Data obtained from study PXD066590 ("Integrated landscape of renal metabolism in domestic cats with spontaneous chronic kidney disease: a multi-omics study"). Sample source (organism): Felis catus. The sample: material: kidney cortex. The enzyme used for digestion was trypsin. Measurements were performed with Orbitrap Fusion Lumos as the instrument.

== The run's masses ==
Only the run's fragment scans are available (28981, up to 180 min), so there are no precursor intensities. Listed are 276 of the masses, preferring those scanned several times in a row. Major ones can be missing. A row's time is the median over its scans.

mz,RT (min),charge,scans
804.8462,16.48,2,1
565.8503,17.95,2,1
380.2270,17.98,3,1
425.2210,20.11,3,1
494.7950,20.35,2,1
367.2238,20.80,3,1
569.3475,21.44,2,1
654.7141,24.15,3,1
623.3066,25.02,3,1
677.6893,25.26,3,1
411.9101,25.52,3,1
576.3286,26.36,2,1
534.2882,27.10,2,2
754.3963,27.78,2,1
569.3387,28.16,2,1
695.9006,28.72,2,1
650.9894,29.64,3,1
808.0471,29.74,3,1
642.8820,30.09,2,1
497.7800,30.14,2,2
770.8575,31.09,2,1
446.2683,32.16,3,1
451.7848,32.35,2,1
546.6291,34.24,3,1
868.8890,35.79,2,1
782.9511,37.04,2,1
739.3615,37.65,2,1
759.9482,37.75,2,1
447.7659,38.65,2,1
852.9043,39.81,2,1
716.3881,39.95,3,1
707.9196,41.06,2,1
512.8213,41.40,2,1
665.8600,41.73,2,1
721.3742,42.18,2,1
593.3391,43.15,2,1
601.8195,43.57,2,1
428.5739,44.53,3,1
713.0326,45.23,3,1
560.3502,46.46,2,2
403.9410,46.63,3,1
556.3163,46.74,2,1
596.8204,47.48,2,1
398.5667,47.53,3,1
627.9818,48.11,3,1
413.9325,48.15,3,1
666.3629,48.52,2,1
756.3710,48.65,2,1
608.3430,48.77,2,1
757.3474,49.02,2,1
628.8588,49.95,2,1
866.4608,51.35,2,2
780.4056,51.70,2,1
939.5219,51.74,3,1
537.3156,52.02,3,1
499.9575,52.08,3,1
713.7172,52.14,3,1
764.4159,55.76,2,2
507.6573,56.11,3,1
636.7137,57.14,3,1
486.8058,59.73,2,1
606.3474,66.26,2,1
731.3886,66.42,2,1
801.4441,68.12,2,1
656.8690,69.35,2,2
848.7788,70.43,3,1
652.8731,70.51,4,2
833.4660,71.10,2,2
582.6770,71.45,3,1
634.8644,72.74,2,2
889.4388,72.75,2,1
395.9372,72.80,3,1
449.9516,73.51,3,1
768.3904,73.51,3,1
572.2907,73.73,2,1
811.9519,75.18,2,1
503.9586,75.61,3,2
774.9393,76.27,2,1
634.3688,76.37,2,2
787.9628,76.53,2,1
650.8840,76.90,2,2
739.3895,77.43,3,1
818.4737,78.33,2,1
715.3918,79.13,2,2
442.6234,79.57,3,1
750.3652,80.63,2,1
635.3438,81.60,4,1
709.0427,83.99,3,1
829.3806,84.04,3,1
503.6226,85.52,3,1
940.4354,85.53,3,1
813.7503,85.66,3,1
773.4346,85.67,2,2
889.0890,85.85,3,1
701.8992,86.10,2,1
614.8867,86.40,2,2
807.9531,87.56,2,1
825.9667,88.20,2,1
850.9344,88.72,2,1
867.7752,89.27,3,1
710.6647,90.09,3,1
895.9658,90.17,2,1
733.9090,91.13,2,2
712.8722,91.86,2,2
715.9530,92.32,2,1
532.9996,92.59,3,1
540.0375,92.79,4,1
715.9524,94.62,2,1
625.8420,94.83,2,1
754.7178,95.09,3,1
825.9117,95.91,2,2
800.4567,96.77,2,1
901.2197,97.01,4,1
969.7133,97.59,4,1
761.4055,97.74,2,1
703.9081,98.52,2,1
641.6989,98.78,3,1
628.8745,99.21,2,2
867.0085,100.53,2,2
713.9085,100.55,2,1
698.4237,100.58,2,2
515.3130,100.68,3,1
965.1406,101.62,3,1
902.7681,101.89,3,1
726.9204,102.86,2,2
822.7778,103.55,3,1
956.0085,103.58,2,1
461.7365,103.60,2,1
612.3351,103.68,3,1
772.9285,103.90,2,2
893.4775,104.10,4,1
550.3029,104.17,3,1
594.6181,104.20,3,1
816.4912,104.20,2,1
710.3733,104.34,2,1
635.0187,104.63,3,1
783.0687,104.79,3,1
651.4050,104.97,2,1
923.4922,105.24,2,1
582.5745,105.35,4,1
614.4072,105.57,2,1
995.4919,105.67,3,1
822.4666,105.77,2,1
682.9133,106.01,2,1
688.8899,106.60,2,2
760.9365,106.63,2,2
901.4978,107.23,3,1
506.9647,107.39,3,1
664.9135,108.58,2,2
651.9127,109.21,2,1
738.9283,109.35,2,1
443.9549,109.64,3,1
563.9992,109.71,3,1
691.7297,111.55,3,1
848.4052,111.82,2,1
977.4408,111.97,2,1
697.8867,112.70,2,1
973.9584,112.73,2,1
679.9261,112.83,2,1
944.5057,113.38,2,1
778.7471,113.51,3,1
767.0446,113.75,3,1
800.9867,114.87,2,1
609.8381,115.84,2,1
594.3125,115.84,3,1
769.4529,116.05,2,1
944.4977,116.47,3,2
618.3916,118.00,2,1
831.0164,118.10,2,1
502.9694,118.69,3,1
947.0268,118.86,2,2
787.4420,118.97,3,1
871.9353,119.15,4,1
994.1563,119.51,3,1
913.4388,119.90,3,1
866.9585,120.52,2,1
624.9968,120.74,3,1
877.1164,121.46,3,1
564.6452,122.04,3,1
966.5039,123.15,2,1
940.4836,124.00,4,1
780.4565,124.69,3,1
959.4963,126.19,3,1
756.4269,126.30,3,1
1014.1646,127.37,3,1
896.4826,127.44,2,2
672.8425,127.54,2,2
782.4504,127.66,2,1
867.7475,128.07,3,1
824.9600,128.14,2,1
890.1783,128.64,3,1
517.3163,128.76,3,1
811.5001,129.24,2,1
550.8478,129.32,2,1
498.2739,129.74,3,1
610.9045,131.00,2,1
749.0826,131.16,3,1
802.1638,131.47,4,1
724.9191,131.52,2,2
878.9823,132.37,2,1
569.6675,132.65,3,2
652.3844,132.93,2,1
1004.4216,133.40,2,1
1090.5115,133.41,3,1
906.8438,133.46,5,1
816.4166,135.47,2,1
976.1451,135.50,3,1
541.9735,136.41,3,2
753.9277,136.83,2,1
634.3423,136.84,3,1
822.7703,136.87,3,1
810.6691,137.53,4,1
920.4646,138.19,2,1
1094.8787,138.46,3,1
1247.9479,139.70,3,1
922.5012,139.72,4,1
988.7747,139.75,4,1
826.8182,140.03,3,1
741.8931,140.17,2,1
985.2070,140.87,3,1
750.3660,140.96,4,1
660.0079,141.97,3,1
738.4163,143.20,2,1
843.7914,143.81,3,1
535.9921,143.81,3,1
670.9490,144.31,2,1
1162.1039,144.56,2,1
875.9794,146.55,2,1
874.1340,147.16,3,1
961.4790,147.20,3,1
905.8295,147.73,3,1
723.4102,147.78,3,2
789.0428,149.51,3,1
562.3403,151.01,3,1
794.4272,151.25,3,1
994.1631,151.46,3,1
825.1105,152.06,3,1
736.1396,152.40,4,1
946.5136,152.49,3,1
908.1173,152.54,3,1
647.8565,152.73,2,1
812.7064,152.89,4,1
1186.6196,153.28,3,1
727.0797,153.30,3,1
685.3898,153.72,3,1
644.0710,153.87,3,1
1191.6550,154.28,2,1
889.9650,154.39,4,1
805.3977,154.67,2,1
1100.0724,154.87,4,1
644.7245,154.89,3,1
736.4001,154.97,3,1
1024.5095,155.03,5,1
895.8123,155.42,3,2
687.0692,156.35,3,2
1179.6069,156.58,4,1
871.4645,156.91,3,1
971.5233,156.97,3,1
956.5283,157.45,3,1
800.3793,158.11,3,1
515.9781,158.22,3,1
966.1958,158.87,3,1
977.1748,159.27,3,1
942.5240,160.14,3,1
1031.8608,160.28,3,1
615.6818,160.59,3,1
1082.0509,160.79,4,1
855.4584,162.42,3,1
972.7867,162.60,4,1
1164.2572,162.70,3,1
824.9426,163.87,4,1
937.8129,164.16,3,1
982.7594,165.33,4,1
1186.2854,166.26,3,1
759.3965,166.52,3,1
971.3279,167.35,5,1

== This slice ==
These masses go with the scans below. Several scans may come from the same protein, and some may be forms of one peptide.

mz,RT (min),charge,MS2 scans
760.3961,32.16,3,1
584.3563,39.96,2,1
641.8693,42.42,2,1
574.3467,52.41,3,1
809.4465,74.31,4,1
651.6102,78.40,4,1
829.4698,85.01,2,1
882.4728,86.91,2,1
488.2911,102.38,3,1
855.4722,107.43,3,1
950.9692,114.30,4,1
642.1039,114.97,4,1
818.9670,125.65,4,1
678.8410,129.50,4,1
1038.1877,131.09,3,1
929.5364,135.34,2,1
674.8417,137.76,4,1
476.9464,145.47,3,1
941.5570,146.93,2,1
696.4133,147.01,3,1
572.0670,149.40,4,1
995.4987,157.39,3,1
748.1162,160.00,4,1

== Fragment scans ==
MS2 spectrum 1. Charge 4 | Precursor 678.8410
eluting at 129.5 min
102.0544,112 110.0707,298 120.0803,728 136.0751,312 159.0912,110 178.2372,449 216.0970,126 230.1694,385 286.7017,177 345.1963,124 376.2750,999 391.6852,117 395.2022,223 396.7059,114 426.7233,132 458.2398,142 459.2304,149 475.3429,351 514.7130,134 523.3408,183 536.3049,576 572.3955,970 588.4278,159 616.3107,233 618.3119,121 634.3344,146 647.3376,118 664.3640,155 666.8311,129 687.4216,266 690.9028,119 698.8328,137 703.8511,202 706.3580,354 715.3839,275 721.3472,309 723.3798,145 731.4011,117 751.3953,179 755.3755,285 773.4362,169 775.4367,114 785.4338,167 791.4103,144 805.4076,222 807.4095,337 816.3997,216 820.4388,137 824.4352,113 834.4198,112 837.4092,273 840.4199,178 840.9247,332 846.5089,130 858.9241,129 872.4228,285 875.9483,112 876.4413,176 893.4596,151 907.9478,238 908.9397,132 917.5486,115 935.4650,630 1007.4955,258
Peak assignments: y1 +K[+229.1629] 376.2750 | y2 +C[+57.0215] 536.3049 | y3 +Q 664.3640 | y4 +S 751.3953 | b1 +[+229.1629]-D 345.1963 | b9++ 698.8328 | b10++ +L 755.3755 | b12++ +YA 872.4228 | b13++ +A 907.9478 | y3-NH3 647.3376 | imm. E 102.0544 | imm. F 120.0803 | imm. Y 136.0751 | cleaved tag 230.1694
Peptide candidates:
  [+229.1629]-DLYM[+15.9949]VRDEELYAAFSQC[+57.0215]K[+229.1629] (confidence 0.99)
Source protein: Dihydropyrimidinase (DPYS, I4DDA6)

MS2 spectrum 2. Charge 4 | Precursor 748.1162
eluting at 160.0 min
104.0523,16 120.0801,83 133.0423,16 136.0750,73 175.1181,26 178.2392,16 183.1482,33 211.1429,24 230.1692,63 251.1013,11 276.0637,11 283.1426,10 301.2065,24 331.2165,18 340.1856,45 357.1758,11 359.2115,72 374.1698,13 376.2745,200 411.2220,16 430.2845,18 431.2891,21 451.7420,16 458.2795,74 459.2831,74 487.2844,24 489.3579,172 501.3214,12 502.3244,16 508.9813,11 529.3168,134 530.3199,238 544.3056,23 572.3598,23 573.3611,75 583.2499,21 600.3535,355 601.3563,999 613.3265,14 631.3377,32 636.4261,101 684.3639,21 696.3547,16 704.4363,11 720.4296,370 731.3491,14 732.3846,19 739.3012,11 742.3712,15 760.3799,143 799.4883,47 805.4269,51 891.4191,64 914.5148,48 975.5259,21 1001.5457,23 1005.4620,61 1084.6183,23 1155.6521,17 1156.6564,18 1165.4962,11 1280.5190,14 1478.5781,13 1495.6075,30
Peak assignments: y1 +K[+229.1629] 376.2745 | y2 +I 489.3579 | y3 +F 636.4261 | y4 +Y 799.4883 | y5 +D 914.5148 | y7 +GL 1084.6183 | y8 +A 1155.6521 | b1 +[+229.1629]-A 301.2065 | b2 +W 487.2844 | b3 +G 544.3056 | b4 +S 631.3377 | b5 +E 760.3799 | b6 +M 891.4191 | b7 +N 1005.4620 | b8 +C[+57.0215] 1165.4962 | b9 +D 1280.5190 | b11 +TN 1495.6075 | b4-H2O 613.3265 | b5-H2O 742.3712 | b11-NH3 1478.5781 | a5 732.3846 | internal-PLE 340.1856 | internal-AGLD 357.1758 | internal-PLEA 411.2220 | imm. M 104.0523 | imm. F 120.0801 | imm. C(cam) 133.0423 | imm. Y 136.0750 | cleaved tag 230.1692 | y8 isotope 1156.6564
Peptide candidates:
  [+229.1629]-AWGSEMNC[+57.0215]DTNPLEAGLDYFIK[+229.1629] (confidence 0.99)
Source protein: Dimethylglycine dehydrogenase (DMGDH, A0ABI7YBQ1)

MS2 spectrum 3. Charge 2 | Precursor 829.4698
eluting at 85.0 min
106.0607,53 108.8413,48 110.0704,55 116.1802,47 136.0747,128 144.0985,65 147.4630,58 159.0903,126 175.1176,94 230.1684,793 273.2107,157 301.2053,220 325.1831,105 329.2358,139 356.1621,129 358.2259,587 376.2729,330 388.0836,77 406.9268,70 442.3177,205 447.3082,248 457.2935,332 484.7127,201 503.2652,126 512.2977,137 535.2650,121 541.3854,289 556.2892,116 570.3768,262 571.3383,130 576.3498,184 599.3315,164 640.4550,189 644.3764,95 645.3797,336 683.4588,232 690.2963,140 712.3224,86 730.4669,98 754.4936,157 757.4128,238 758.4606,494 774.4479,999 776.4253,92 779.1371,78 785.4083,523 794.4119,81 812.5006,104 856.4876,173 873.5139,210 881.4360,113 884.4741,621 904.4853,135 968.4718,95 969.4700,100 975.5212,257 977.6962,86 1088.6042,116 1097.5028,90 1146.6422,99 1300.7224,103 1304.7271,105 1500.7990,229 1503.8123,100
Peak assignments: y1 +K[+229.1629] 376.2729 | y2 +A 447.3082 | y3 +E 576.3498 | y5 +PT 774.4479 | y6 +V 873.5139 | y8 +SW 1146.6422 | b1 +[+229.1629]-A 301.2053 | b2 +G 358.2259 | b4 +PG 512.2977 | b5 +S 599.3315 | b6 +W 785.4083 | b7 +V 884.4741 | y5-NH3 757.4128 | y6-NH3 856.4876 | a1 273.2107 | a5 571.3383 | imm. W 159.0903 | cleaved tag 230.1684
Peptide candidates:
  [+229.1629]-AGPGSWVPTEAK[+229.1629] (confidence 0.99)
Source protein: Syndecan/Neurexin domain-containing protein (SDC4, A0ABI8A6R7)
Likely co-fragmented peptide: [+229.1629]-QVLLAQAEAEK[+229.1629] [z=2] - b2 457.2935 | b3 570.3768 | b4 683.4588 | b5 754.4936 | y5 776.4253 | y6 904.4853 | y7 975.5212 | y8 1088.6042

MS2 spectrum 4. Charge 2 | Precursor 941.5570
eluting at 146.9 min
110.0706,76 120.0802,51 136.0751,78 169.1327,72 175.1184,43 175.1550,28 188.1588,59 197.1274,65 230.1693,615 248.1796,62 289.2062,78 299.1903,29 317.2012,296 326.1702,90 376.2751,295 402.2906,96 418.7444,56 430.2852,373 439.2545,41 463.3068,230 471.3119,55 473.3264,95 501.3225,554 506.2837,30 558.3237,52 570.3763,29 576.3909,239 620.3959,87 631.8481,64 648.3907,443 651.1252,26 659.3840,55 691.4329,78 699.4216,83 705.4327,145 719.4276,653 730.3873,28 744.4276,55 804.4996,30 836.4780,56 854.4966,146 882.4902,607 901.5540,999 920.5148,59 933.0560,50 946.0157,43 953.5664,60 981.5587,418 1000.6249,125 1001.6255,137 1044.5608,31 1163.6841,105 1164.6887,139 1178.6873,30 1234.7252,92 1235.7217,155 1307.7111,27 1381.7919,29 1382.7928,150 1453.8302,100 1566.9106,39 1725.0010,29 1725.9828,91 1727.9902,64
Peak assignments: y1 +K[+229.1629] 376.2751 | y2 +S 463.3068 | y3 +L 576.3909 | y4 +E 705.4327 | y5 +V 804.4996 | y6 +P 901.5540 | y7 +V 1000.6249 | y8 +Y 1163.6841 | y9 +A 1234.7252 | y10 +F 1381.7919 | b1 +[+229.1629]-S 317.2012 | b2 +L 430.2852 | b3 +A 501.3225 | b4 +F 648.3907 | b5 +A 719.4276 | b6 +Y 882.4902 | b7 +V 981.5587 | a1 289.2062 | a2 402.2906 | a3 473.3264 | a4 620.3959 | a5 691.4329 | a6 854.4966 | a7 953.5664 | internal-VP-CO 169.1327 | internal-VP 197.1274 | internal-PVE 326.1702 | internal-PVEL 439.2545 | imm. F 120.0802 | imm. Y 136.0751 | cleaved tag 230.1693 | y7 isotope 1001.6255 | y8 isotope 1164.6887
Peptide candidates:
  [+229.1629]-SLAFAYVPVELSK[+229.1629] (confidence 0.99)
Source protein: Dimethylglycine dehydrogenase (DMGDH, A0ABI7YBQ1)

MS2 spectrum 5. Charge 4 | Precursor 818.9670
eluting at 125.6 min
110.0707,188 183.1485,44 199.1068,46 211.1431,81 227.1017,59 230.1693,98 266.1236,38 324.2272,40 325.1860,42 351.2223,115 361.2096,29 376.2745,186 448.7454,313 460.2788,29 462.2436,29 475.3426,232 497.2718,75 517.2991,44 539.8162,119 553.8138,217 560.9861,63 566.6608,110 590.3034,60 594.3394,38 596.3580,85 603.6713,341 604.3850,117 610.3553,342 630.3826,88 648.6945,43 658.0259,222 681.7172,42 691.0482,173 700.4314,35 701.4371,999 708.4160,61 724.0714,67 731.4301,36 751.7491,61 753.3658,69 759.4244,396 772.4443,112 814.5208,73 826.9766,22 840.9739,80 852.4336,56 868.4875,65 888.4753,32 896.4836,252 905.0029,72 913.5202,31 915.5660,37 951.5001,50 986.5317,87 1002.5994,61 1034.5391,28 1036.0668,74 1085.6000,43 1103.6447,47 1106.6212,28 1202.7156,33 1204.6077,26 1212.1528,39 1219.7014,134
Peak assignments: y1 +K[+229.1629] 376.2745 | y2 +V 475.3426 | y3 +E 604.3850 | y4 +P 701.4371 | y4++ 351.2223 | y5 +I 814.5208 | y6 +T 915.5660 | y7 +S 1002.5994 | y8 +T 1103.6447 | y9 +V 1202.7156 | b1 +[+229.1629]-M 361.2096 | b2 +V 460.2788 | b3 +G 517.2991 | b4 +L 630.3826 | b5 +E 759.4244 | b6 +H 896.4836 | b6++ 448.7454 | b7++ +P 497.2718 | b8 +L 1106.6212 | b8++ 553.8138 | b9 +I 1219.7014 | b9++ 610.3553 | b11++ +PV 708.4160 | b12++ +Q 772.4443 | b13++ +H 840.9739 | b13+++ 560.9861 | b14++ +Q 905.0029 | b14+++ 603.6713 | b15++ +Y 986.5317 | b15+++ 658.0259 | b16++ +V 1036.0668 | b16+++ 691.0482 | b17++ +V 1085.6000 | b17+++ 724.0714 | a5 731.4301 | a6 868.4875 | internal-PL-CO 183.1485 | internal-PE-CO 199.1068 | internal-PL 211.1431 | internal-PE 227.1017 | internal-QH 266.1236 | internal-PLI 324.2272 | internal-PVQ 325.1860 | internal-PVQH 462.2436 | internal-PVQHQ 590.3034 | internal-PVQHQY 753.3658 | imm. H 110.0707 | cleaved tag 230.1693
Peptide candidates:
  [+229.1629]-MVGLEHPLIPVQHQYVVTSTIPEVK[+229.1629] (confidence 0.99)
Source protein: Dimethylglycine dehydrogenase (DMGDH, A0ABI7YBQ1)

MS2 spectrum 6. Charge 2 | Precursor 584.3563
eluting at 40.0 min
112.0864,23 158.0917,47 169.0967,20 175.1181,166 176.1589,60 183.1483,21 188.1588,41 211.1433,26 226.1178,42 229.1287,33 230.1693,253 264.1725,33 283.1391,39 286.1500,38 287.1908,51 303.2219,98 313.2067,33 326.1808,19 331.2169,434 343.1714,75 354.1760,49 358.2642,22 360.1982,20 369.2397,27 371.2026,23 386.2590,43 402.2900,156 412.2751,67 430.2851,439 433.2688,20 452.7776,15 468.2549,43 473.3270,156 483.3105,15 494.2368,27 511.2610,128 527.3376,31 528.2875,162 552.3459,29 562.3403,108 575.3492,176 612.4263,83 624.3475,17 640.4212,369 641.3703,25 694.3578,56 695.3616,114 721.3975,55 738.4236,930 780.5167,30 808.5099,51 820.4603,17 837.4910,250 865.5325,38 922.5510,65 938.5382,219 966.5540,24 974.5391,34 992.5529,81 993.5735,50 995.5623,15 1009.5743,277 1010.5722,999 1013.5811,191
Peak assignments: y1 +R 175.1181 | y4 +GGA 360.1982 | y6 +PA 528.2875 | y7 +L 641.3703 | y8 +P 738.4236 | y9 +V 837.4910 | b1 +[+229.1629]-T 331.2169 | b2 +V 430.2851 | b3 +P 527.3376 | b4 +L 640.4212 | b6 +PA 808.5099 | b7 +G 865.5325 | b8 +G 922.5510 | y1-NH3 158.0917 | y2-NH3 229.1287 | y3-NH3 286.1500 | y4-NH3 343.1714 | y6-NH3 511.2610 | y7-NH3 624.3475 | y8-NH3 721.3975 | y9-NH3 820.4603 | b2-H2O 412.2751 | a1 303.2219 | a2 402.2900 | a4 612.4263 | a6 780.5167 | parent-H2O++ 575.3492 | internal-PA 169.0967 | internal-PL-CO 183.1483 | internal-PL 211.1433 | internal-PAG 226.1178 | internal-PAGG 283.1391 | internal-PAGGA 354.1760 | imm. R-NH3 112.0864 | cleaved tag 230.1693
Peptide candidates:
  [+229.1629]-TVPLPAGGAR (confidence 0.99)
Source protein: phosphoenolpyruvate carboxykinase (GTP) (PCK2, A0ABI7ZXR9)

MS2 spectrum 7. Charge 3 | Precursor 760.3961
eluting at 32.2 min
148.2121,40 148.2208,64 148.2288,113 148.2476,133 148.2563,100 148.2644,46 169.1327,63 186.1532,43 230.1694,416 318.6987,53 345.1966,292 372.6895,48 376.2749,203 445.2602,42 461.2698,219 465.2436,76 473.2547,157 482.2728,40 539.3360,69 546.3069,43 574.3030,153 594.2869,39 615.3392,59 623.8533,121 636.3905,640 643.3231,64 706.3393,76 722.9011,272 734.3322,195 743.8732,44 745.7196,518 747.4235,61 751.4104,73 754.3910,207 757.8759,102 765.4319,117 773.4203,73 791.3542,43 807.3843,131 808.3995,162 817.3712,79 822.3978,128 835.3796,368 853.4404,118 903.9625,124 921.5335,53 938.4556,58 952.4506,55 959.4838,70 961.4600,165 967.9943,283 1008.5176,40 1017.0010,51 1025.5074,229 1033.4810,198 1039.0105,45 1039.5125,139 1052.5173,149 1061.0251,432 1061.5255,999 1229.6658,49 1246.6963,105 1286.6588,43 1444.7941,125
Peak assignments: y1 +K[+229.1629] 376.2749 | y2 +Y 539.3360 | y3 +P 636.3905 | y3++ 318.6987 | y4 +E 765.4319 | y5 +R 921.5335 | y5++ 461.2698 | y8 +PVE 1246.6963 | y8++ 623.8533 | y10 +PT 1444.7941 | y10++ 722.9011 | y11++ +T 773.4203 | y12++ +C[+57.0215] 853.4404 | y13++ +T 903.9625 | y14++ +Q 967.9943 | b1 +[+229.1629]-D 345.1966 | b2 +Q 473.2547 | b3 +T 574.3030 | b4 +C[+57.0215] 734.3322 | b5 +T 835.3796 | b7 +PT 1033.4810 | b11++ 757.8759 | b12++ +E 822.3978 | b14++ +PY 952.4506 | y4-H2O 747.4235 | y8-NH3 1229.6658 | y8-NH3++ 615.3392 | y14-NH3++ 959.4838 | b5-H2O 817.3712 | a2 445.2602 | a3 546.3069 | a4 706.3393 | a5 807.3843 | parent-H2O+++ 754.3910 | internal-PVER 482.2728 | cleaved tag 230.1694
Peptide candidates:
  [+229.1629]-DQTC[+57.0215]TPTPVEREPYK[+229.1629] (confidence 0.99)
Source protein: Dihydropyrimidinase (DPYS, I4DDA6)

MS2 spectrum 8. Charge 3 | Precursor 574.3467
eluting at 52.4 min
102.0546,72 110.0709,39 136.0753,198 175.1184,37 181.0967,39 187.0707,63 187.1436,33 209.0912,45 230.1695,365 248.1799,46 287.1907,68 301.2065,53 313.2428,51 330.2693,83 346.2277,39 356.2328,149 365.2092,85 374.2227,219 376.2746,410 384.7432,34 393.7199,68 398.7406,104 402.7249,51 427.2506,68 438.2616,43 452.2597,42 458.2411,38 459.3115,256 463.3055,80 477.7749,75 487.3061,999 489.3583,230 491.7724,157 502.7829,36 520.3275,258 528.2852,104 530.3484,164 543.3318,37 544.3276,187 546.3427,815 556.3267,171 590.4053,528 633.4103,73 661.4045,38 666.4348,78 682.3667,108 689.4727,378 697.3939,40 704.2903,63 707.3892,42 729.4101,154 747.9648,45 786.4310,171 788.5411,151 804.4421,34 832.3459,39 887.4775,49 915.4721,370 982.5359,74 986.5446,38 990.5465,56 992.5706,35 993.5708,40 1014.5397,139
Peak assignments: y1 +K[+229.1629] 376.2746 | y2 +L 489.3583 | y3 +T 590.4053 | y4 +V 689.4727 | y5 +V 788.5411 | y8++ +K[+229.1629]GE 666.4348 | y9++ +Y 747.9648 | b5 804.4421 | b5++ 402.7249 | y3-NH3++ 287.1907 | b2-H2O 209.0912 | b4-H2O 729.4101 | b4-H2O++ 365.2092 | b5-H2O 786.4310 | b5-H2O++ 393.7199 | b6-H2O 915.4721 | b6-H2O++ 458.2411 | b7-H2O 1014.5397 | a1 102.0546 | internal-K[+229.1629]GE 544.3276 | internal-YK[+229.1629]GE 707.3892 | imm. Y 136.0753 | cleaved tag 230.1695
Peptide candidates:
  EPYK[+229.1629]GEVVTLK[+229.1629] (confidence 0.99)
Source protein: Dihydropyrimidinase (DPYS, I4DDA6)

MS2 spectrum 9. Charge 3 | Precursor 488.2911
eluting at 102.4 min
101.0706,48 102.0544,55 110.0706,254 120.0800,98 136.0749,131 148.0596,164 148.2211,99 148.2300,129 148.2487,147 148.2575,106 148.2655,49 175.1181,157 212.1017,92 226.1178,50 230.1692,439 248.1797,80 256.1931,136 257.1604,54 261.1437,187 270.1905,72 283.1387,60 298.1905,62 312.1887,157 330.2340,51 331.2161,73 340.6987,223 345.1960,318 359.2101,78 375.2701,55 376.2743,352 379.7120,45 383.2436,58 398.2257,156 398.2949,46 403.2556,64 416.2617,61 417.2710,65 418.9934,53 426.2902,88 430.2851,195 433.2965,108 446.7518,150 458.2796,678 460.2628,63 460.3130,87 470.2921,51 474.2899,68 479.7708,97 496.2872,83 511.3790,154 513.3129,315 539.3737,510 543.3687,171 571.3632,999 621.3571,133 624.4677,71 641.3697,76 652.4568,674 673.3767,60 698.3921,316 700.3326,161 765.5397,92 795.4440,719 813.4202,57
Peak assignments: y1 +R 175.1181 | y4 +AGL 416.2617 | y5 +P 513.3129 | y5++ 257.1604 | y7 +GA 641.3697 | y8 +G 698.3921 | y9 +P 795.4440 | y9++ 398.2257 | y10++ +P 446.7518 | b1 +[+229.1629]-D 345.1960 | b2 +L 458.2796 | b3 +L 571.3632 | y2-H2O 270.1905 | y5-NH3 496.2872 | a2 430.2851 | a3 543.3687 | internal-PGG 212.1017 | internal-GAP 226.1178 | internal-PGGA 283.1387 | cleaved tag 230.1692
Peptide candidates:
  [+229.1629]-DLLPPGGAPAGLR (confidence 0.99)
Source protein: Dihydropyrimidinase (DPYS, I4DDA6)

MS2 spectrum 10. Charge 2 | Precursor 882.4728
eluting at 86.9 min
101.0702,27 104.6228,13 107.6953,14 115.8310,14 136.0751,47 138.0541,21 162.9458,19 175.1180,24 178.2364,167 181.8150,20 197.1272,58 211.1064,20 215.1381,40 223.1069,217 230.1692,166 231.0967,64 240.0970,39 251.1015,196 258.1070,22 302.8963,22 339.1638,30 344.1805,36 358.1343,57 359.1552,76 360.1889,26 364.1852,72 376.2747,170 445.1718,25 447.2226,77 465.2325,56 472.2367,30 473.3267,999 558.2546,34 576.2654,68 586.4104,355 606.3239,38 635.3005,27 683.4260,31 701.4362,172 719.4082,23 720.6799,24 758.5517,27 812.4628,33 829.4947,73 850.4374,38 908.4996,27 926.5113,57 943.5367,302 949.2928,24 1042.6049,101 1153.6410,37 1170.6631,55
Peak assignments: y1 +K[+229.1629] 376.2747 | y2 +P 473.3267 | y3 +L 586.4104 | y4 +D 701.4362 | y5 +Q 829.4947 | y6 +N 943.5367 | y7 +V 1042.6049 | y8 +Q 1170.6631 | b2 +SY 251.1015 | b3 +L 364.1852 | b4 +T 465.2325 | y4-H2O 683.4260 | y5-NH3 812.4628 | y6-NH3 926.5113 | y8-NH3 1153.6410 | b4-H2O 447.2226 | b5-H2O 576.2654 | a2 223.1069 | internal-LT-H2O 197.1272 | internal-LT 215.1381 | internal-TE 231.0967 | internal-EQ-H2O 240.0970 | internal-EQ 258.1070 | internal-LTE 344.1805 | internal-NQD 358.1343 | internal-TEQ 359.1552 | internal-LTEQ 472.2367 | imm. Q 101.0702 | imm. Y 136.0751 | cleaved tag 230.1692
Peptide candidates:
  SYLTEQVNQDLPK[+229.1629] (confidence 0.99)
Source protein: phosphoenolpyruvate carboxykinase (GTP) (PCK2, A0ABI7ZXR9)

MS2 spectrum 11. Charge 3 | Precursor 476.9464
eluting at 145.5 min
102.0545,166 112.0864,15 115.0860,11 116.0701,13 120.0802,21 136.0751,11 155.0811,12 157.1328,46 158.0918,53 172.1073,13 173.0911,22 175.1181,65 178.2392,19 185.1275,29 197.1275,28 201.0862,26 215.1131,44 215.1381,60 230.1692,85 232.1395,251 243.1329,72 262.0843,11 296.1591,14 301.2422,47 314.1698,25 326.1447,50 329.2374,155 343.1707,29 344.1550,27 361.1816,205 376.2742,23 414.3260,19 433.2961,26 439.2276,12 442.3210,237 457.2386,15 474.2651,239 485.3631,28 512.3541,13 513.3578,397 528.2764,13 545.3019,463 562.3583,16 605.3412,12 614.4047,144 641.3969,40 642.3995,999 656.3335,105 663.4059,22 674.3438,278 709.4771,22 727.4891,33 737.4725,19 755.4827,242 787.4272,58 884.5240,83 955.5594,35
Peak assignments: y1 +R 175.1181 | y2 +G 232.1395 | y3 +E 361.1816 | y4 +L 474.2651 | y5 +A 545.3019 | y6 +E 674.3438 | y7 +L 787.4272 | b1 +[+229.1629]-V 329.2374 | b2 +L 442.3210 | b3 +A 513.3578 | b4 +E 642.3995 | b5 +L 755.4827 | b6 +E 884.5240 | b7 +A 955.5594 | y1-NH3 158.0918 | y2-NH3 215.1131 | y3-H2O 343.1707 | y3-NH3 344.1550 | y4-NH3 457.2386 | y5-NH3 528.2764 | y6-H2O 656.3335 | b5-H2O 737.4725 | a1 301.2422 | a2 414.3260 | a3 485.3631 | a4 614.4047 | a5 727.4891 | internal-LA-CO 157.1328 | internal-AE-CO 173.0911 | internal-LA 185.1275 | internal-AE 201.0862 | internal-EL-CO 215.1381 | internal-EL 243.1329 | internal-LAE-H2O 296.1591 | internal-LAE 314.1698 | imm. E 102.0545 | imm. R-NH3 112.0864 | cleaved tag 230.1692
Peptide candidates:
  [+229.1629]-VLAELEALEGR (confidence 0.99)
Source protein: phosphoenolpyruvate carboxykinase (GTP) (PCK2, A0ABI7ZXR9)

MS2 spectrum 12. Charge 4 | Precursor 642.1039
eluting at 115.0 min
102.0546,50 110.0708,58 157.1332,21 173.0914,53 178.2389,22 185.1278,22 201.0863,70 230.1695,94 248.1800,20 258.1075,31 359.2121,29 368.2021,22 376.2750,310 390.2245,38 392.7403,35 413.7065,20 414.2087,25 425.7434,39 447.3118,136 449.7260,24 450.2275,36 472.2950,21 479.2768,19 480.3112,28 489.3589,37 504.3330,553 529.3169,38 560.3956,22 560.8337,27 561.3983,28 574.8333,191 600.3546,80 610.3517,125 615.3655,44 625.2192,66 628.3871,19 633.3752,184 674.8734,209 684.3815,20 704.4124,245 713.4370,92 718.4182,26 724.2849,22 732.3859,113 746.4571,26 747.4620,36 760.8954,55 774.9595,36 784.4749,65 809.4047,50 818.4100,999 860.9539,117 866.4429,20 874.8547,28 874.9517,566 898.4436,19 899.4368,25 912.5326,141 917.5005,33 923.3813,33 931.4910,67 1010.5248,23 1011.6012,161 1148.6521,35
Peak assignments: y1 +K[+229.1629] 376.2750 | y2 +A 447.3118 | y3 +G 504.3330 | y4 +E 633.3752 | y5 +A 704.4124 | b1 +[+229.1629]-E 359.2121 | b2 +I 472.2950 | b3 +G 529.3169 | b4 +A 600.3546 | b5 +I 713.4370 | b6 +A 784.4749 | b7 +Q 912.5326 | b8 +V 1011.6012 | b9 +H 1148.6521 | b9++ 574.8333 | b10++ +A 610.3517 | b11++ +E 674.8734 | b12++ +N[+0.9840] 732.3859 | b13++ +G 760.8954 | b14++ +D 818.4100 | b15++ +L 874.9517 | b16++ +I 931.4910 | y4-H2O 615.3655 | y18-NH3++ 1010.5248 | b14-H2O++ 809.4047 | b15-NH3++ 866.4429 | internal-AI-CO 157.1332 | internal-AE-CO 173.0914 | internal-AI 185.1278 | internal-AE 201.0863 | internal-AEG 258.1075 | imm. E 102.0546 | imm. H 110.0708 | cleaved tag 230.1695
Peptide candidates:
  [+229.1629]-EIGAIAQVHAEN[+0.9840]GDLIAEGAK[+229.1629] (confidence 0.98)
Source protein: Dihydropyrimidinase (DPYS, I4DDA6)

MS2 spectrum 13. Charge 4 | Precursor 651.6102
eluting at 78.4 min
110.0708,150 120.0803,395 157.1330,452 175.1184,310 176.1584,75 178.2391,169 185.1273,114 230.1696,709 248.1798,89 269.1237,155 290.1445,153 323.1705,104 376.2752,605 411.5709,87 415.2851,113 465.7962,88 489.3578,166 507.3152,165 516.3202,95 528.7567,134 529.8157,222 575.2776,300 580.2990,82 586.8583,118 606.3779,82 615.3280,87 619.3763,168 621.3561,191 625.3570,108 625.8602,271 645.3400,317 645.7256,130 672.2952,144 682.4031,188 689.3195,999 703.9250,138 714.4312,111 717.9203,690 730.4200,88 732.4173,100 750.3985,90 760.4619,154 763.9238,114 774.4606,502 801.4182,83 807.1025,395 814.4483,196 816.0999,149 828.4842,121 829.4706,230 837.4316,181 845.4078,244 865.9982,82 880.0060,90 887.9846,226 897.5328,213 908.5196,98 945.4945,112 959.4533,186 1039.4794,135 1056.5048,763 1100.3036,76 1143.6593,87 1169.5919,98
Peak assignments: y1 +R 175.1184 | y2 +D 290.1445 | y5 +GVE 575.2776 | y6 +N 689.3195 | y8 +GV 845.4078 | y9 +N 959.4533 | y10 +P 1056.5048 | y10++ 528.7567 | y11 +I 1169.5919 | y12++ +K[+229.1629] 763.9238 | y13++ +T 814.4483 | y14++ +F 887.9846 | y15++ +D 945.4945 | y18+++ +GK[+229.1629]D 807.1025 | b2 +AL 185.1273 | b5 +GK[+229.1629]D 714.4312 | b9++ 717.9203 | b10++ +I 774.4606 | b12++ +PN 880.0060 | b13++ +G 908.5196 | y6-NH3 672.2952 | y10-NH3 1039.4794 | a2 157.1330 | internal-PNG 269.1237 | internal-GK[+229.1629] 415.2851 | internal-FTK[+229.1629] 606.3779 | internal-GK[+229.1629]DD 645.3400 | imm. F 120.0803 | cleaved tag 230.1696
Peptide candidates:
  ALGK[+229.1629]DDFTK[+229.1629]IPNGVNGVEDR (confidence 0.99)
Source protein: Dihydropyrimidinase (DPYS, I4DDA6)

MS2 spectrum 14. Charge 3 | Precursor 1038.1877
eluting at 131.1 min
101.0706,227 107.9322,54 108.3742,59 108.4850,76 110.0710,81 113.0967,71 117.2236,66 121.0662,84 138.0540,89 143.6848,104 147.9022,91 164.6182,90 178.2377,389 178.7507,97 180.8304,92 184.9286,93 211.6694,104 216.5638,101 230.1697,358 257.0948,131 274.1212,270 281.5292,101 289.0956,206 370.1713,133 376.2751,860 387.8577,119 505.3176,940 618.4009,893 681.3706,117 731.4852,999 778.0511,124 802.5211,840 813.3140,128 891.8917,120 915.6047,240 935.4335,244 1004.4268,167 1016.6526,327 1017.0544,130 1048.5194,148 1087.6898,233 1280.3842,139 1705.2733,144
Peak assignments: y1 +K[+229.1629] 376.2751 | y2 +E 505.3176 | y3 +L 618.4009 | y4 +L 731.4852 | y5 +A 802.5211 | y6 +L 915.6047 | y7 +T 1016.6526 | y8 +A 1087.6898 | b2 +LC[+57.0215] 274.1212 | b8 935.4335 | b9 +I 1048.5194 | b18-H2O++ 1004.4268 | internal-C[+57.0215]Q 289.0956 | imm. Q 101.0706 | imm. H 110.0710 | cleaved tag 230.1697
Peptide candidates:
  LC[+57.0215]QPEGIHIC[+57.0215]DGTEAENTATLALLEK[+229.1629] (confidence 0.90)
Source protein: phosphoenolpyruvate carboxykinase (GTP) (PCK2, A0ABI7ZXR9)

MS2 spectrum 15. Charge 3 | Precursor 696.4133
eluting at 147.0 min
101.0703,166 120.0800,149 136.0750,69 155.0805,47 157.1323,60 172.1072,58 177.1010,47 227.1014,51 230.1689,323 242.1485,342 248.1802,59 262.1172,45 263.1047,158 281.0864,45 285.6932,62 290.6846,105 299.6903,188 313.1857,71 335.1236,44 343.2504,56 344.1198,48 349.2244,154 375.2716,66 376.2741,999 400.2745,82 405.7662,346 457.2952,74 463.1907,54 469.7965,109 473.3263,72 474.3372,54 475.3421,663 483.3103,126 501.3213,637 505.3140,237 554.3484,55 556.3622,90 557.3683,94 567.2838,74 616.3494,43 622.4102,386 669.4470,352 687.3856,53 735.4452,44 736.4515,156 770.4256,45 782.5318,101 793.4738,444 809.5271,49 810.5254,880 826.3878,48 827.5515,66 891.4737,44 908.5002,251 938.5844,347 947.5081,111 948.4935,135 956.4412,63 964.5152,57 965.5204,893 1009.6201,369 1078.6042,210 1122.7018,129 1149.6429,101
Peak assignments: y1 +K[+229.1629] 376.2741 | y2 +V 475.3421 | y3 +F 622.4102 | y4 +N 736.4515 | y5 +G 793.4738 | y6 +D 908.5002 | y7 +G 965.5204 | y8 +L 1078.6042 | y9 +A 1149.6429 | b1 +[+229.1629]-L 343.2504 | b2 +G 400.2745 | b3 +T 501.3213 | b6 +PVL 810.5254 | b7 +Q 938.5844 | b8 +A 1009.6201 | b9 +L 1122.7018 | y6-NH3 891.4737 | y7-H2O 947.5081 | y7-NH3 948.4935 | y11-NH3++ 687.3856 | b3-H2O 483.3103 | a3 473.3263 | a6 782.5318 | internal-LQ 242.1485 | internal-NF 262.1172 | internal-LQA 313.1857 | internal-GDGN 344.1198 | imm. Q 101.0703 | imm. F 120.0800 | cleaved tag 230.1689
Peptide candidates:
  [+229.1629]-LGTPVLQALGDGNFVK[+229.1629] (confidence 0.99)
Source protein: phosphoenolpyruvate carboxykinase (GTP) (PCK2, A0ABI7ZXR9)

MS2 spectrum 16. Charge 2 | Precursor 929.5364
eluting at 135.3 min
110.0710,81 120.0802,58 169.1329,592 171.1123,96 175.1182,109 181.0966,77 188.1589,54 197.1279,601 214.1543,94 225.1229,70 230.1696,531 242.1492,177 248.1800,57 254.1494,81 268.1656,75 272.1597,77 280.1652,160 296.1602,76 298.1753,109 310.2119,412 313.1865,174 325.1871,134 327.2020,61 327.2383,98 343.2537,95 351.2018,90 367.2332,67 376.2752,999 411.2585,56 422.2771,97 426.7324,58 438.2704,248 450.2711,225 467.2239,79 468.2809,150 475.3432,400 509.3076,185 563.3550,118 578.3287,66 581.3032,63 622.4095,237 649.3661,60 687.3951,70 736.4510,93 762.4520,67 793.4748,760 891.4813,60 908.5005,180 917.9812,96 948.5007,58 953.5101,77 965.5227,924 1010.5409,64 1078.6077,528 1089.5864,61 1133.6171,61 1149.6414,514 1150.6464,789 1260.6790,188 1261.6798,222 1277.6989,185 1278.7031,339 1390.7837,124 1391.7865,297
Compared with scan 15, this peptide measures about 229.16 Da lighter. Recurring here: that scan's y2, y3, y4, y5, y6, y7, y8 and y9. Shifted by that mass: scan 15's b2 to 171.1123, b3 to 272.1597.
Peak assignments: y1 +K[+229.1629] 376.2752 | y2 +V 475.3432 | y3 +F 622.4095 | y4 +N 736.4510 | y5 +G 793.4748 | y6 +D 908.5005 | y7 +G 965.5227 | y8 +L 1078.6077 | y9 +A 1149.6414 | y10 +Q 1277.6989 | y11 +L 1390.7837 | b2 +LG 171.1123 | b3 +T 272.1597 | b5 +PV 468.2809 | y6-NH3 891.4813 | y7-NH3 948.5007 | y10-NH3 1260.6790 | b3-H2O 254.1494 | b4-H2O 351.2018 | b5-H2O 450.2711 | b6-H2O 563.3550 | b8-H2O 762.4520 | internal-PV-CO 169.1329 | internal-PV 197.1279 | internal-LQ-CO 214.1543 | internal-LQ 242.1492 | internal-TPV-H2O 280.1652 | internal-TPV 298.1753 | internal-PVL 310.2119 | internal-LQA 313.1865 | internal-TPVL 411.2585 | internal-PVLQ 438.2704 | internal-PVLQA 509.3076 | imm. F 120.0802 | cleaved tag 230.1696 | y10-NH3 isotope 1261.6798
Peptide candidates:
  LGTPVLQALGDGNFVK[+229.1629] (confidence 0.99)
Source protein: phosphoenolpyruvate carboxykinase (GTP) (PCK2, A0ABI7ZXR9)

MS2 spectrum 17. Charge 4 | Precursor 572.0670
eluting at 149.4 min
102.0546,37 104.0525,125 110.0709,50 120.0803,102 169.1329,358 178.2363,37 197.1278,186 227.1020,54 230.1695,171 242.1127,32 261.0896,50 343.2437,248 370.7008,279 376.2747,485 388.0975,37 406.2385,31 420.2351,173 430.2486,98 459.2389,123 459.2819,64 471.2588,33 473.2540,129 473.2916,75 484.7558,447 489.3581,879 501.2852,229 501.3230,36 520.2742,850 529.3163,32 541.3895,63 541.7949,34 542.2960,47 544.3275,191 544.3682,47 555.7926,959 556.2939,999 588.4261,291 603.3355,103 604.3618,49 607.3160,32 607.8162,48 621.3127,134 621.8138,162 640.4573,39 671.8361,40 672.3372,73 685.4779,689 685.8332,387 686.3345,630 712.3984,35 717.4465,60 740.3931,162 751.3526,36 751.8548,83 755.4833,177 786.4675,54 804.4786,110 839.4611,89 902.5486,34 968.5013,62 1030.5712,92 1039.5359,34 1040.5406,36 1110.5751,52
Peak assignments: y1 +K[+229.1629] 376.2747 | y2 +L 489.3581 | y3 +V 588.4261 | y4 +P 685.4779 | y4++ 343.2437 | b3 +[+229.1629]-IME 603.3355 | b4 +H 740.3931 | b4++ 370.7008 | b5 +V 839.4611 | b5++ 420.2351 | b6 +E 968.5013 | b6++ 484.7558 | b7 +A 1039.5359 | b7++ 520.2742 | b8 +A 1110.5751 | b8++ 555.7926 | b9++ +M 621.3127 | b10++ +E 685.8332 | b11++ +M 751.3526 | a4 712.3984 | internal-VP-CO 169.1329 | internal-VP 197.1278 | internal-ME 261.0896 | imm. E 102.0546 | imm. M 104.0525 | imm. H 110.0709 | cleaved tag 230.1695 | b8++ isotope 556.2939 | b9++ isotope 621.8138 | b10++ isotope 686.3345 | b7 isotope 1040.5406
Peptide candidates:
  [+229.1629]-IMEHVEAAMEMVPVLK[+229.1629] (confidence 0.99)
Source protein: Dimethylglycine dehydrogenase (DMGDH, A0ABI7YBQ1)

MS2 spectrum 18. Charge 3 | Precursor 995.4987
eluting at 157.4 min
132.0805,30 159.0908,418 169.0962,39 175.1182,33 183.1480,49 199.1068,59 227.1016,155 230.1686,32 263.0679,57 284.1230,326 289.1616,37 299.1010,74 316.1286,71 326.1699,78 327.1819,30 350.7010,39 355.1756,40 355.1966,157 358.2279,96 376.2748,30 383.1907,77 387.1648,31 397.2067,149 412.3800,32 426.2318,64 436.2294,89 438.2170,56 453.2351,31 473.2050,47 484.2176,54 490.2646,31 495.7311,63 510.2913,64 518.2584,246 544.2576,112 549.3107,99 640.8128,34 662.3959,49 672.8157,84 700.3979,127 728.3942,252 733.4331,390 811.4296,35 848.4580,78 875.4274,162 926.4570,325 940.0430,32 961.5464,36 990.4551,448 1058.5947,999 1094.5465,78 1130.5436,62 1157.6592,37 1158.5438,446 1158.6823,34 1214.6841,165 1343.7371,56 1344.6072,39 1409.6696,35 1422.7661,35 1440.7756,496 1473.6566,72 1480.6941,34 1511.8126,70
Peak assignments: y1 +R 175.1182 | y3 +GG 289.1616 | y4 +F 436.2294 | y5 +I 549.3107 | y6 +I 662.3959 | y7 +A 733.4331 | y8 +D 848.4580 | y9 +I 961.5464 | y10 +P 1058.5947 | y11 +V 1157.6592 | y12 +G 1214.6841 | y13 +E 1343.7371 | y14 +P 1440.7756 | y15 +A 1511.8126 | b1 +[+229.1629]-Q 358.2279 | b2 +C[+57.0215] 518.2584 | b4 +PI 728.3942 | b5 +M[+15.9949] 875.4274 | b6 +D 990.4551 | b8 +PA 1158.5438 | b9 +W 1344.6072 | b10 +E 1473.6566 | y14-H2O 1422.7661 | b5-CH4SO 811.4296 | b6-CH4SO 926.4570 | b8-CH4SO 1094.5465 | b10-CH4SO 1409.6696 | b11-CH4SO 1480.6941 | a2 490.2646 | a4 700.3979 | a8 1130.5436 | internal-PA 169.0962 | internal-PE-CO 199.1068 | internal-PE 227.1016 | internal-M[+15.9949]D 263.0679 | internal-DPA 284.1230 | internal-WE 316.1286 | internal-PID 326.1699 | internal-PAW 355.1756 | internal-PEGV 383.1907 | internal-AWE 387.1648 | internal-PIDA 397.2067 | internal-PIM[+15.9949]D 473.2050 | internal-PAWE 484.2176 | internal-PIDAI 510.2913 | imm. W 159.0908 | cleaved tag 230.1686
Peptide candidates:
  [+229.1629]-QC[+57.0215]PIM[+15.9949]DPAWEAPEGVPIDAIIFGGR (confidence 0.99)
Source protein: phosphoenolpyruvate carboxykinase (GTP) (PCK2, A0ABI7ZXR9)

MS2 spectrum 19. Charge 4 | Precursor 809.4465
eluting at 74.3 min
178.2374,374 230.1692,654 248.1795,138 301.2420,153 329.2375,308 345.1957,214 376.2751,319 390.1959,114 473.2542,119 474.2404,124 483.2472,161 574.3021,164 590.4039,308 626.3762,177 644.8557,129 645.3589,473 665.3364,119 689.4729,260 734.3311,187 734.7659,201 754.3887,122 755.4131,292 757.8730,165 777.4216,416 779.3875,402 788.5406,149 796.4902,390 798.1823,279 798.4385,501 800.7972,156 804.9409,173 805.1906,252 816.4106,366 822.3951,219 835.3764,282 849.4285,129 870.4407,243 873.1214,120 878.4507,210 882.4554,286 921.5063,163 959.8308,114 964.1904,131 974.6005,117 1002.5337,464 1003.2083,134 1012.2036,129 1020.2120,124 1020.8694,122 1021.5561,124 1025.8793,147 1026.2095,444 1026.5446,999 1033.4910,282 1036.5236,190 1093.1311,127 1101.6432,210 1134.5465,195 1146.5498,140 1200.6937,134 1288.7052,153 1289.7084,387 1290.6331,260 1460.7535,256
Against scan 7, the neutral mass is about 955.59 Da heavier. Recurring here: that scan's b1, b2, b3, b4, b5, b11++, b12++ and y1. Moved by the same mass, divided by the ion's charge: scan 7's y3++ to 796.4902 (y10++ here), y8++ to 1101.6432 (y15++ here), y10++ to 1200.6937 (y17++ here).
Peak assignments: y1 +K[+229.1629] 376.2751 | y3 +TL 590.4039 | y4 +V 689.4729 | y5 +V 788.5406 | y7 +GE 974.6005 | y10++ +PYK[+229.1629] 796.4902 | y12+++ +RE 626.3762 | y15++ +PVE 1101.6432 | y15+++ 734.7659 | y17++ +PT 1200.6937 | y17+++ 800.7972 | y20+++ +TC[+57.0215]T 921.5063 | y21+++ +Q 964.1904 | b1 +[+229.1629]-D 345.1957 | b2 +Q 473.2542 | b3 +T 574.3021 | b4 +C[+57.0215] 734.3311 | b5 +T 835.3764 | b11++ 757.8730 | b12++ +E 822.3951 | b15+++ +PYK[+229.1629] 754.3887 | b17+++ +GE 816.4106 | b18+++ +V 849.4285 | b19+++ +V 882.4554 | y15-NH3++ 1093.1311 | parent-H2O++++ 804.9409 | parent-NH3++++ 805.1906 | cleaved tag 230.1692
Peptide candidates:
  [+229.1629]-DQTC[+57.0215]TPTPVEREPYK[+229.1629]GEVVTLK[+229.1629] (confidence 0.99)
Source protein: Dihydropyrimidinase (DPYS, I4DDA6)

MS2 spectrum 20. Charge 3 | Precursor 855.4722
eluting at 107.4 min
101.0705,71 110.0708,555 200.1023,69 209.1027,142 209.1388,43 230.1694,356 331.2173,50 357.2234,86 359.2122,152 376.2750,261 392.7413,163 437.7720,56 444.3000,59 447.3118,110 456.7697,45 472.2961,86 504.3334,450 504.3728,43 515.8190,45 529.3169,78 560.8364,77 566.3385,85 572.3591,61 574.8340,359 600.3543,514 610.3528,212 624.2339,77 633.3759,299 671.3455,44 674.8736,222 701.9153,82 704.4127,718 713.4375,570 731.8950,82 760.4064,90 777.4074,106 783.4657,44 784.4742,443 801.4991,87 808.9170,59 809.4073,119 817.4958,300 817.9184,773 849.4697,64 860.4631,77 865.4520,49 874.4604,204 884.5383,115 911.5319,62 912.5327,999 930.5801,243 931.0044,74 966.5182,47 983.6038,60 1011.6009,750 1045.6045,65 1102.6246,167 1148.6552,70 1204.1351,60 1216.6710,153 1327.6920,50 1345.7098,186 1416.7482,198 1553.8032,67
Relative to scan 12, this peptide measures about 0.99 Da lighter. The peaks in common include that scan's b9++, b10++, b11++, y1, y2, y3, y4 and y5. Moved by the same mass, divided by the ion's charge: that scan's b12++ to 731.8950, b13++ to 760.4064, b14++ to 817.9184, b15++ to 874.4604, b16++ to 931.0044.
Peak assignments: y1 +K[+229.1629] 376.2750 | y2 +A 447.3118 | y3 +G 504.3334 | y4 +E 633.3759 | y5 +A 704.4127 | y6 +I 817.4958 | y7 +L 930.5801 | y8 +D 1045.6045 | y9 +G 1102.6246 | y10 +N 1216.6710 | y11 +E 1345.7098 | y12 +A 1416.7482 | y13 +H 1553.8032 | y13++ 777.4074 | b1 +[+229.1629]-E 359.2122 | b2 +I 472.2961 | b3 +G 529.3169 | b4 +A 600.3543 | b5 +I 713.4375 | b6 +A 784.4742 | b7 +Q 912.5327 | b8 +V 1011.6009 | b9 +H 1148.6552 | b9++ 574.8340 | b10++ +A 610.3528 | b11++ +E 674.8736 | b12++ +N 731.8950 | b13++ +G 760.4064 | b14++ +D 817.9184 | b15++ +L 874.4604 | b16++ +I 931.0044 | b17++ +A 966.5182 | y11-H2O 1327.6920 | b14-H2O++ 808.9170 | b14-NH3++ 809.4073 | b15-H2O++ 865.4520 | a1 331.2173 | a2 444.3000 | a4 572.3591 | a7 884.5383 | a8 983.6038 | parent-H2O+++ 849.4697 | internal-AQ 200.1023 | internal-HA 209.1027 | imm. Q 101.0705 | imm. H 110.0708 | cleaved tag 230.1694
Peptide candidates:
  [+229.1629]-EIGAIAQVHAENGDLIAEGAK[+229.1629] (confidence 0.99)
Source protein: Dihydropyrimidinase (DPYS, I4DDA6)

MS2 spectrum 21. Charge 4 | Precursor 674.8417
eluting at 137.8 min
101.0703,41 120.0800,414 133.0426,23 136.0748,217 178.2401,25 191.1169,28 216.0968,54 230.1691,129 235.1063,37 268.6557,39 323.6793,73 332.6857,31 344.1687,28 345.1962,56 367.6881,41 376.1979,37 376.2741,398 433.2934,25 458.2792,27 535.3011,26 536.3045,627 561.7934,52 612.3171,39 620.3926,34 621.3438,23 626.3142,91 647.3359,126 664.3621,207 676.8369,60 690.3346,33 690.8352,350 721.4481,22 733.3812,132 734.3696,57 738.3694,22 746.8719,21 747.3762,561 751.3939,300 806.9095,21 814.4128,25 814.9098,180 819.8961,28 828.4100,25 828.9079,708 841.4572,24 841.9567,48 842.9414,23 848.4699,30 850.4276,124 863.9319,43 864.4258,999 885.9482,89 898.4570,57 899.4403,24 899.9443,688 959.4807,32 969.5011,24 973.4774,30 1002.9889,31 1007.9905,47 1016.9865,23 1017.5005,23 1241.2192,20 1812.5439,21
Relative to scan 1, this peptide measures about 16.00 Da lighter. The peaks in common include scan 1's b1, y1, y2, y3 and y4. Moved by the same mass, divided by the ion's charge: scan 1's b9++ to 690.8352, b10++ to 747.3762, b12++ to 864.4258, b13++ to 899.9443.
Peak assignments: y1 +K[+229.1629] 376.2741 | y2 +C[+57.0215] 536.3045 | y2++ 268.6557 | y3 +Q 664.3621 | y3++ 332.6857 | y4 +S 751.3939 | y4++ 376.1979 | y5 +F 898.4570 | y6 +A 969.5011 | b1 +[+229.1629]-D 345.1962 | b2 +L 458.2792 | b3 +Y 621.3438 | b7++ 561.7934 | b8++ +E 626.3142 | b9++ +E 690.8352 | b10++ +L 747.3762 | b11++ +Y 828.9079 | b12++ +A 864.4258 | b13++ +A 899.9443 | b14++ +F 973.4774 | b15++ +S 1016.9865 | y3-NH3 647.3359 | y4-H2O 733.3812 | y4-NH3++ 367.6881 | b4-H2O 734.3696 | b10-H2O++ 738.3694 | b11-H2O++ 819.8961 | b15-H2O++ 1007.9905 | internal-SQ 216.0968 | internal-YA 235.1063 | imm. Q 101.0703 | imm. F 120.0800 | imm. C(cam) 133.0426 | imm. Y 136.0748 | cleaved tag 230.1691
Peptide candidates:
  [+229.1629]-DLYMVRDEELYAAFSQC[+57.0215]K[+229.1629] (confidence 0.99)
Source protein: Dihydropyrimidinase (DPYS, I4DDA6)

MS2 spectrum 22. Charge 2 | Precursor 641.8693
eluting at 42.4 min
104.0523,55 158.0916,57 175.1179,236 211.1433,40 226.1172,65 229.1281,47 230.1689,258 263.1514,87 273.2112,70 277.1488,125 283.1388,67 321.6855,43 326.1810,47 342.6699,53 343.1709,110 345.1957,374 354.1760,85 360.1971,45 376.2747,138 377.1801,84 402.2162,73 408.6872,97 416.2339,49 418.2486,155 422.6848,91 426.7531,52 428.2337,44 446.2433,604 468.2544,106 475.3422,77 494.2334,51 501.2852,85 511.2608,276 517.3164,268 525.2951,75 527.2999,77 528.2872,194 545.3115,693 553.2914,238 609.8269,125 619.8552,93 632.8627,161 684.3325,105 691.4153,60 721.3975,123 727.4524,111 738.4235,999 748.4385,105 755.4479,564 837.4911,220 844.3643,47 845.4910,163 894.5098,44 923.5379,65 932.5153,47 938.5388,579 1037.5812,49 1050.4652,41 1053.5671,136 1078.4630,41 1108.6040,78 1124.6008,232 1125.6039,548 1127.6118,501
Compared with scan 6, the neutral mass is about 115.03 Da heavier. Recurring here: scan 6's y1, y4, y6, y8 and y9. Shifted by that mass: scan 6's b1 to 446.2433 (b2 here), b2 to 545.3115 (b3 here), b4 to 755.4479 (b5 here), b6 to 923.5379 (b7 here), b8 to 1037.5812 (b9 here).
Peak assignments: y1 +R 175.1179 | y4 +GGA 360.1971 | y6 +PA 528.2872 | y8 +PL 738.4235 | y9 +V 837.4911 | y10 +T 938.5388 | b1 +[+229.1629]-D 345.1957 | b2 +T 446.2433 | b3 +V 545.3115 | b5 +PL 755.4479 | b7 +PA 923.5379 | b9 +GG 1037.5812 | y1-NH3 158.0916 | y2-NH3 229.1281 | y4-NH3 343.1709 | y6-NH3 511.2608 | y8-NH3 721.3975 | b2-H2O 428.2337 | b3-H2O 527.2999 | a2 418.2486 | a3 517.3164 | a5 727.4524 | parent-H2O++ 632.8627 | internal-PL 211.1433 | internal-PAG 226.1172 | internal-PAGG 283.1388 | internal-PAGGA 354.1760 | cleaved tag 230.1689
Peptide candidates:
  [+229.1629]-DTVPLPAGGAR (confidence 0.99)
Source protein: phosphoenolpyruvate carboxykinase (GTP) (PCK2, A0ABI7ZXR9)
Likely co-fragmented peptide: [+229.1629]-EGHMC[+57.0215]FSPGSEVK[+229.1629] [z=3] - y1 376.2747 | b2 416.2339 | y2 475.3422 | b3 553.2914 | b4 684.3325 | y4 691.4153 | y5 748.4385 | b5 844.3643 | y6 845.4910 | b7 1078.4630

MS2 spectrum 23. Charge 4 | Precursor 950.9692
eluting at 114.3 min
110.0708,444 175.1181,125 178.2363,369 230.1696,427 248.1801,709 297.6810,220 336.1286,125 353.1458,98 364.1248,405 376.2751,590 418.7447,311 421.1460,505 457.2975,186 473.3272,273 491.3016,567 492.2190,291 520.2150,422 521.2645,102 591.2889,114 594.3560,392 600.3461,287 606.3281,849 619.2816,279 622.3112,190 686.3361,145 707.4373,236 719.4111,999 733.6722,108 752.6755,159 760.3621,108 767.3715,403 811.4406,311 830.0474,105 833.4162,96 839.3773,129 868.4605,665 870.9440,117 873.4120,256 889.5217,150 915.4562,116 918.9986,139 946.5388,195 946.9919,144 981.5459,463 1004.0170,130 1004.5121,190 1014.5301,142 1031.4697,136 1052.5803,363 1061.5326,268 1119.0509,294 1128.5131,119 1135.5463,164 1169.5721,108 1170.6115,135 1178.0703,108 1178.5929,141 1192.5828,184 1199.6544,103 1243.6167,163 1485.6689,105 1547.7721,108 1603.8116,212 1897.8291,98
Peak assignments: y1 +K[+229.1629] 376.2751 | y2 +D 491.3016 | y3 +D 606.3281 | y4 +L 719.4111 | y6 +GI 889.5217 | y7 +G 946.5388 | b2 +[+229.1629]-IN 457.2975 | b3 +H 594.3560 | b3++ 297.6810 | b4 +L 707.4373 | b5++ +E 418.7447 | b8 +YED 1243.6167 | b8++ 622.3112 | b9++ +Q 686.3361 | b12++ +YK[+229.1629]D 1004.0170 | b13++ +D 1061.5326 | imm. H 110.0708 | cleaved tag 230.1696 | b12++ isotope 1004.5121
Peptide candidates:
  [+229.1629]-INHLEYEDQYK[+229.1629]DDNFGEGNDGGILDDK[+229.1629] (confidence 0.99)
Source protein: RAD21 cohesin complex component (RAD21, A0ABI7XR14)

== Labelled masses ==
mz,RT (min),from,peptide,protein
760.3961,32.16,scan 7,[+229.1629]-DQTC[+57.0215]TPTPVEREPYK[+229.1629],DPYS
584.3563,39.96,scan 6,[+229.1629]-TVPLPAGGAR,PCK2
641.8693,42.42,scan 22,[+229.1629]-DTVPLPAGGAR,PCK2
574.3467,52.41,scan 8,EPYK[+229.1629]GEVVTLK[+229.1629],DPYS
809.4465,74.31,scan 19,[+229.1629]-DQTC[+57.0215]TPTPVEREPYK[+229.1629]GEVVTLK[+229.1629],DPYS
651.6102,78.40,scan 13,ALGK[+229.1629]DDFTK[+229.1629]IPNGVNGVEDR,DPYS
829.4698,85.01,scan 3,[+229.1629]-AGPGSWVPTEAK[+229.1629],SDC4
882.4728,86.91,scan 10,SYLTEQVNQDLPK[+229.1629],PCK2
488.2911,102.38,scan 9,[+229.1629]-DLLPPGGAPAGLR,DPYS
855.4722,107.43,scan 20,[+229.1629]-EIGAIAQVHAENGDLIAEGAK[+229.1629],DPYS
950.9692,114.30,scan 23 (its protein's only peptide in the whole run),[+229.1629]-INHLEYEDQYK[+229.1629]DDNFGEGNDGGILDDK[+229.1629],RAD21 (rests on one peptide)
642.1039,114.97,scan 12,[+229.1629]-EIGAIAQVHAEN[+0.9840]GDLIAEGAK[+229.1629],DPYS
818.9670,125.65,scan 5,[+229.1629]-MVGLEHPLIPVQHQYVVTSTIPEVK[+229.1629],DMGDH
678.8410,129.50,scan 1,[+229.1629]-DLYM[+15.9949]VRDEELYAAFSQC[+57.0215]K[+229.1629],DPYS
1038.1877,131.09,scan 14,LC[+57.0215]QPEGIHIC[+57.0215]DGTEAENTATLALLEK[+229.1629],PCK2
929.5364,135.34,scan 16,LGTPVLQALGDGNFVK[+229.1629],PCK2
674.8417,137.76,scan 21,[+229.1629]-DLYMVRDEELYAAFSQC[+57.0215]K[+229.1629],DPYS
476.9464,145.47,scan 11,[+229.1629]-VLAELEALEGR,PCK2
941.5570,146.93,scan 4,[+229.1629]-SLAFAYVPVELSK[+229.1629],DMGDH
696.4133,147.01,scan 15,[+229.1629]-LGTPVLQALGDGNFVK[+229.1629],PCK2
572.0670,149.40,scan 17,[+229.1629]-IMEHVEAAMEMVPVLK[+229.1629],DMGDH
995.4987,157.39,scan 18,[+229.1629]-QC[+57.0215]PIM[+15.9949]DPAWEAPEGVPIDAIIFGGR,PCK2
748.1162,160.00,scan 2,[+229.1629]-AWGSEMNC[+57.0215]DTNPLEAGLDYFIK[+229.1629],DMGDH

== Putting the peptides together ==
- Scans 1, 7, 8, 9, 12, 13, 19, 20 and 21: 7 peptides of Dihydropyrimidinase (DPYS, I4DDA6). These scans cover residues 38-50, 166-204, 336-355 and 480-501 of its 519 residues.
- Scans 2, 4, 5 and 17: 4 peptides of Dimethylglycine dehydrogenase (DMGDH, A0ABI7YBQ1). These scans cover residues 256-280, 343-358, 724-745 and 810-822 of its 864 residues.
- Scans 6, 10, 11, 14, 15, 16, 18 and 22: 7 peptides of phosphoenolpyruvate carboxykinase (GTP) (PCK2, A0ABI7ZXR9). These scans cover residues 54-79, 118-128, 194-209, 430-454, 612-624 and 626-636 of its 640 residues.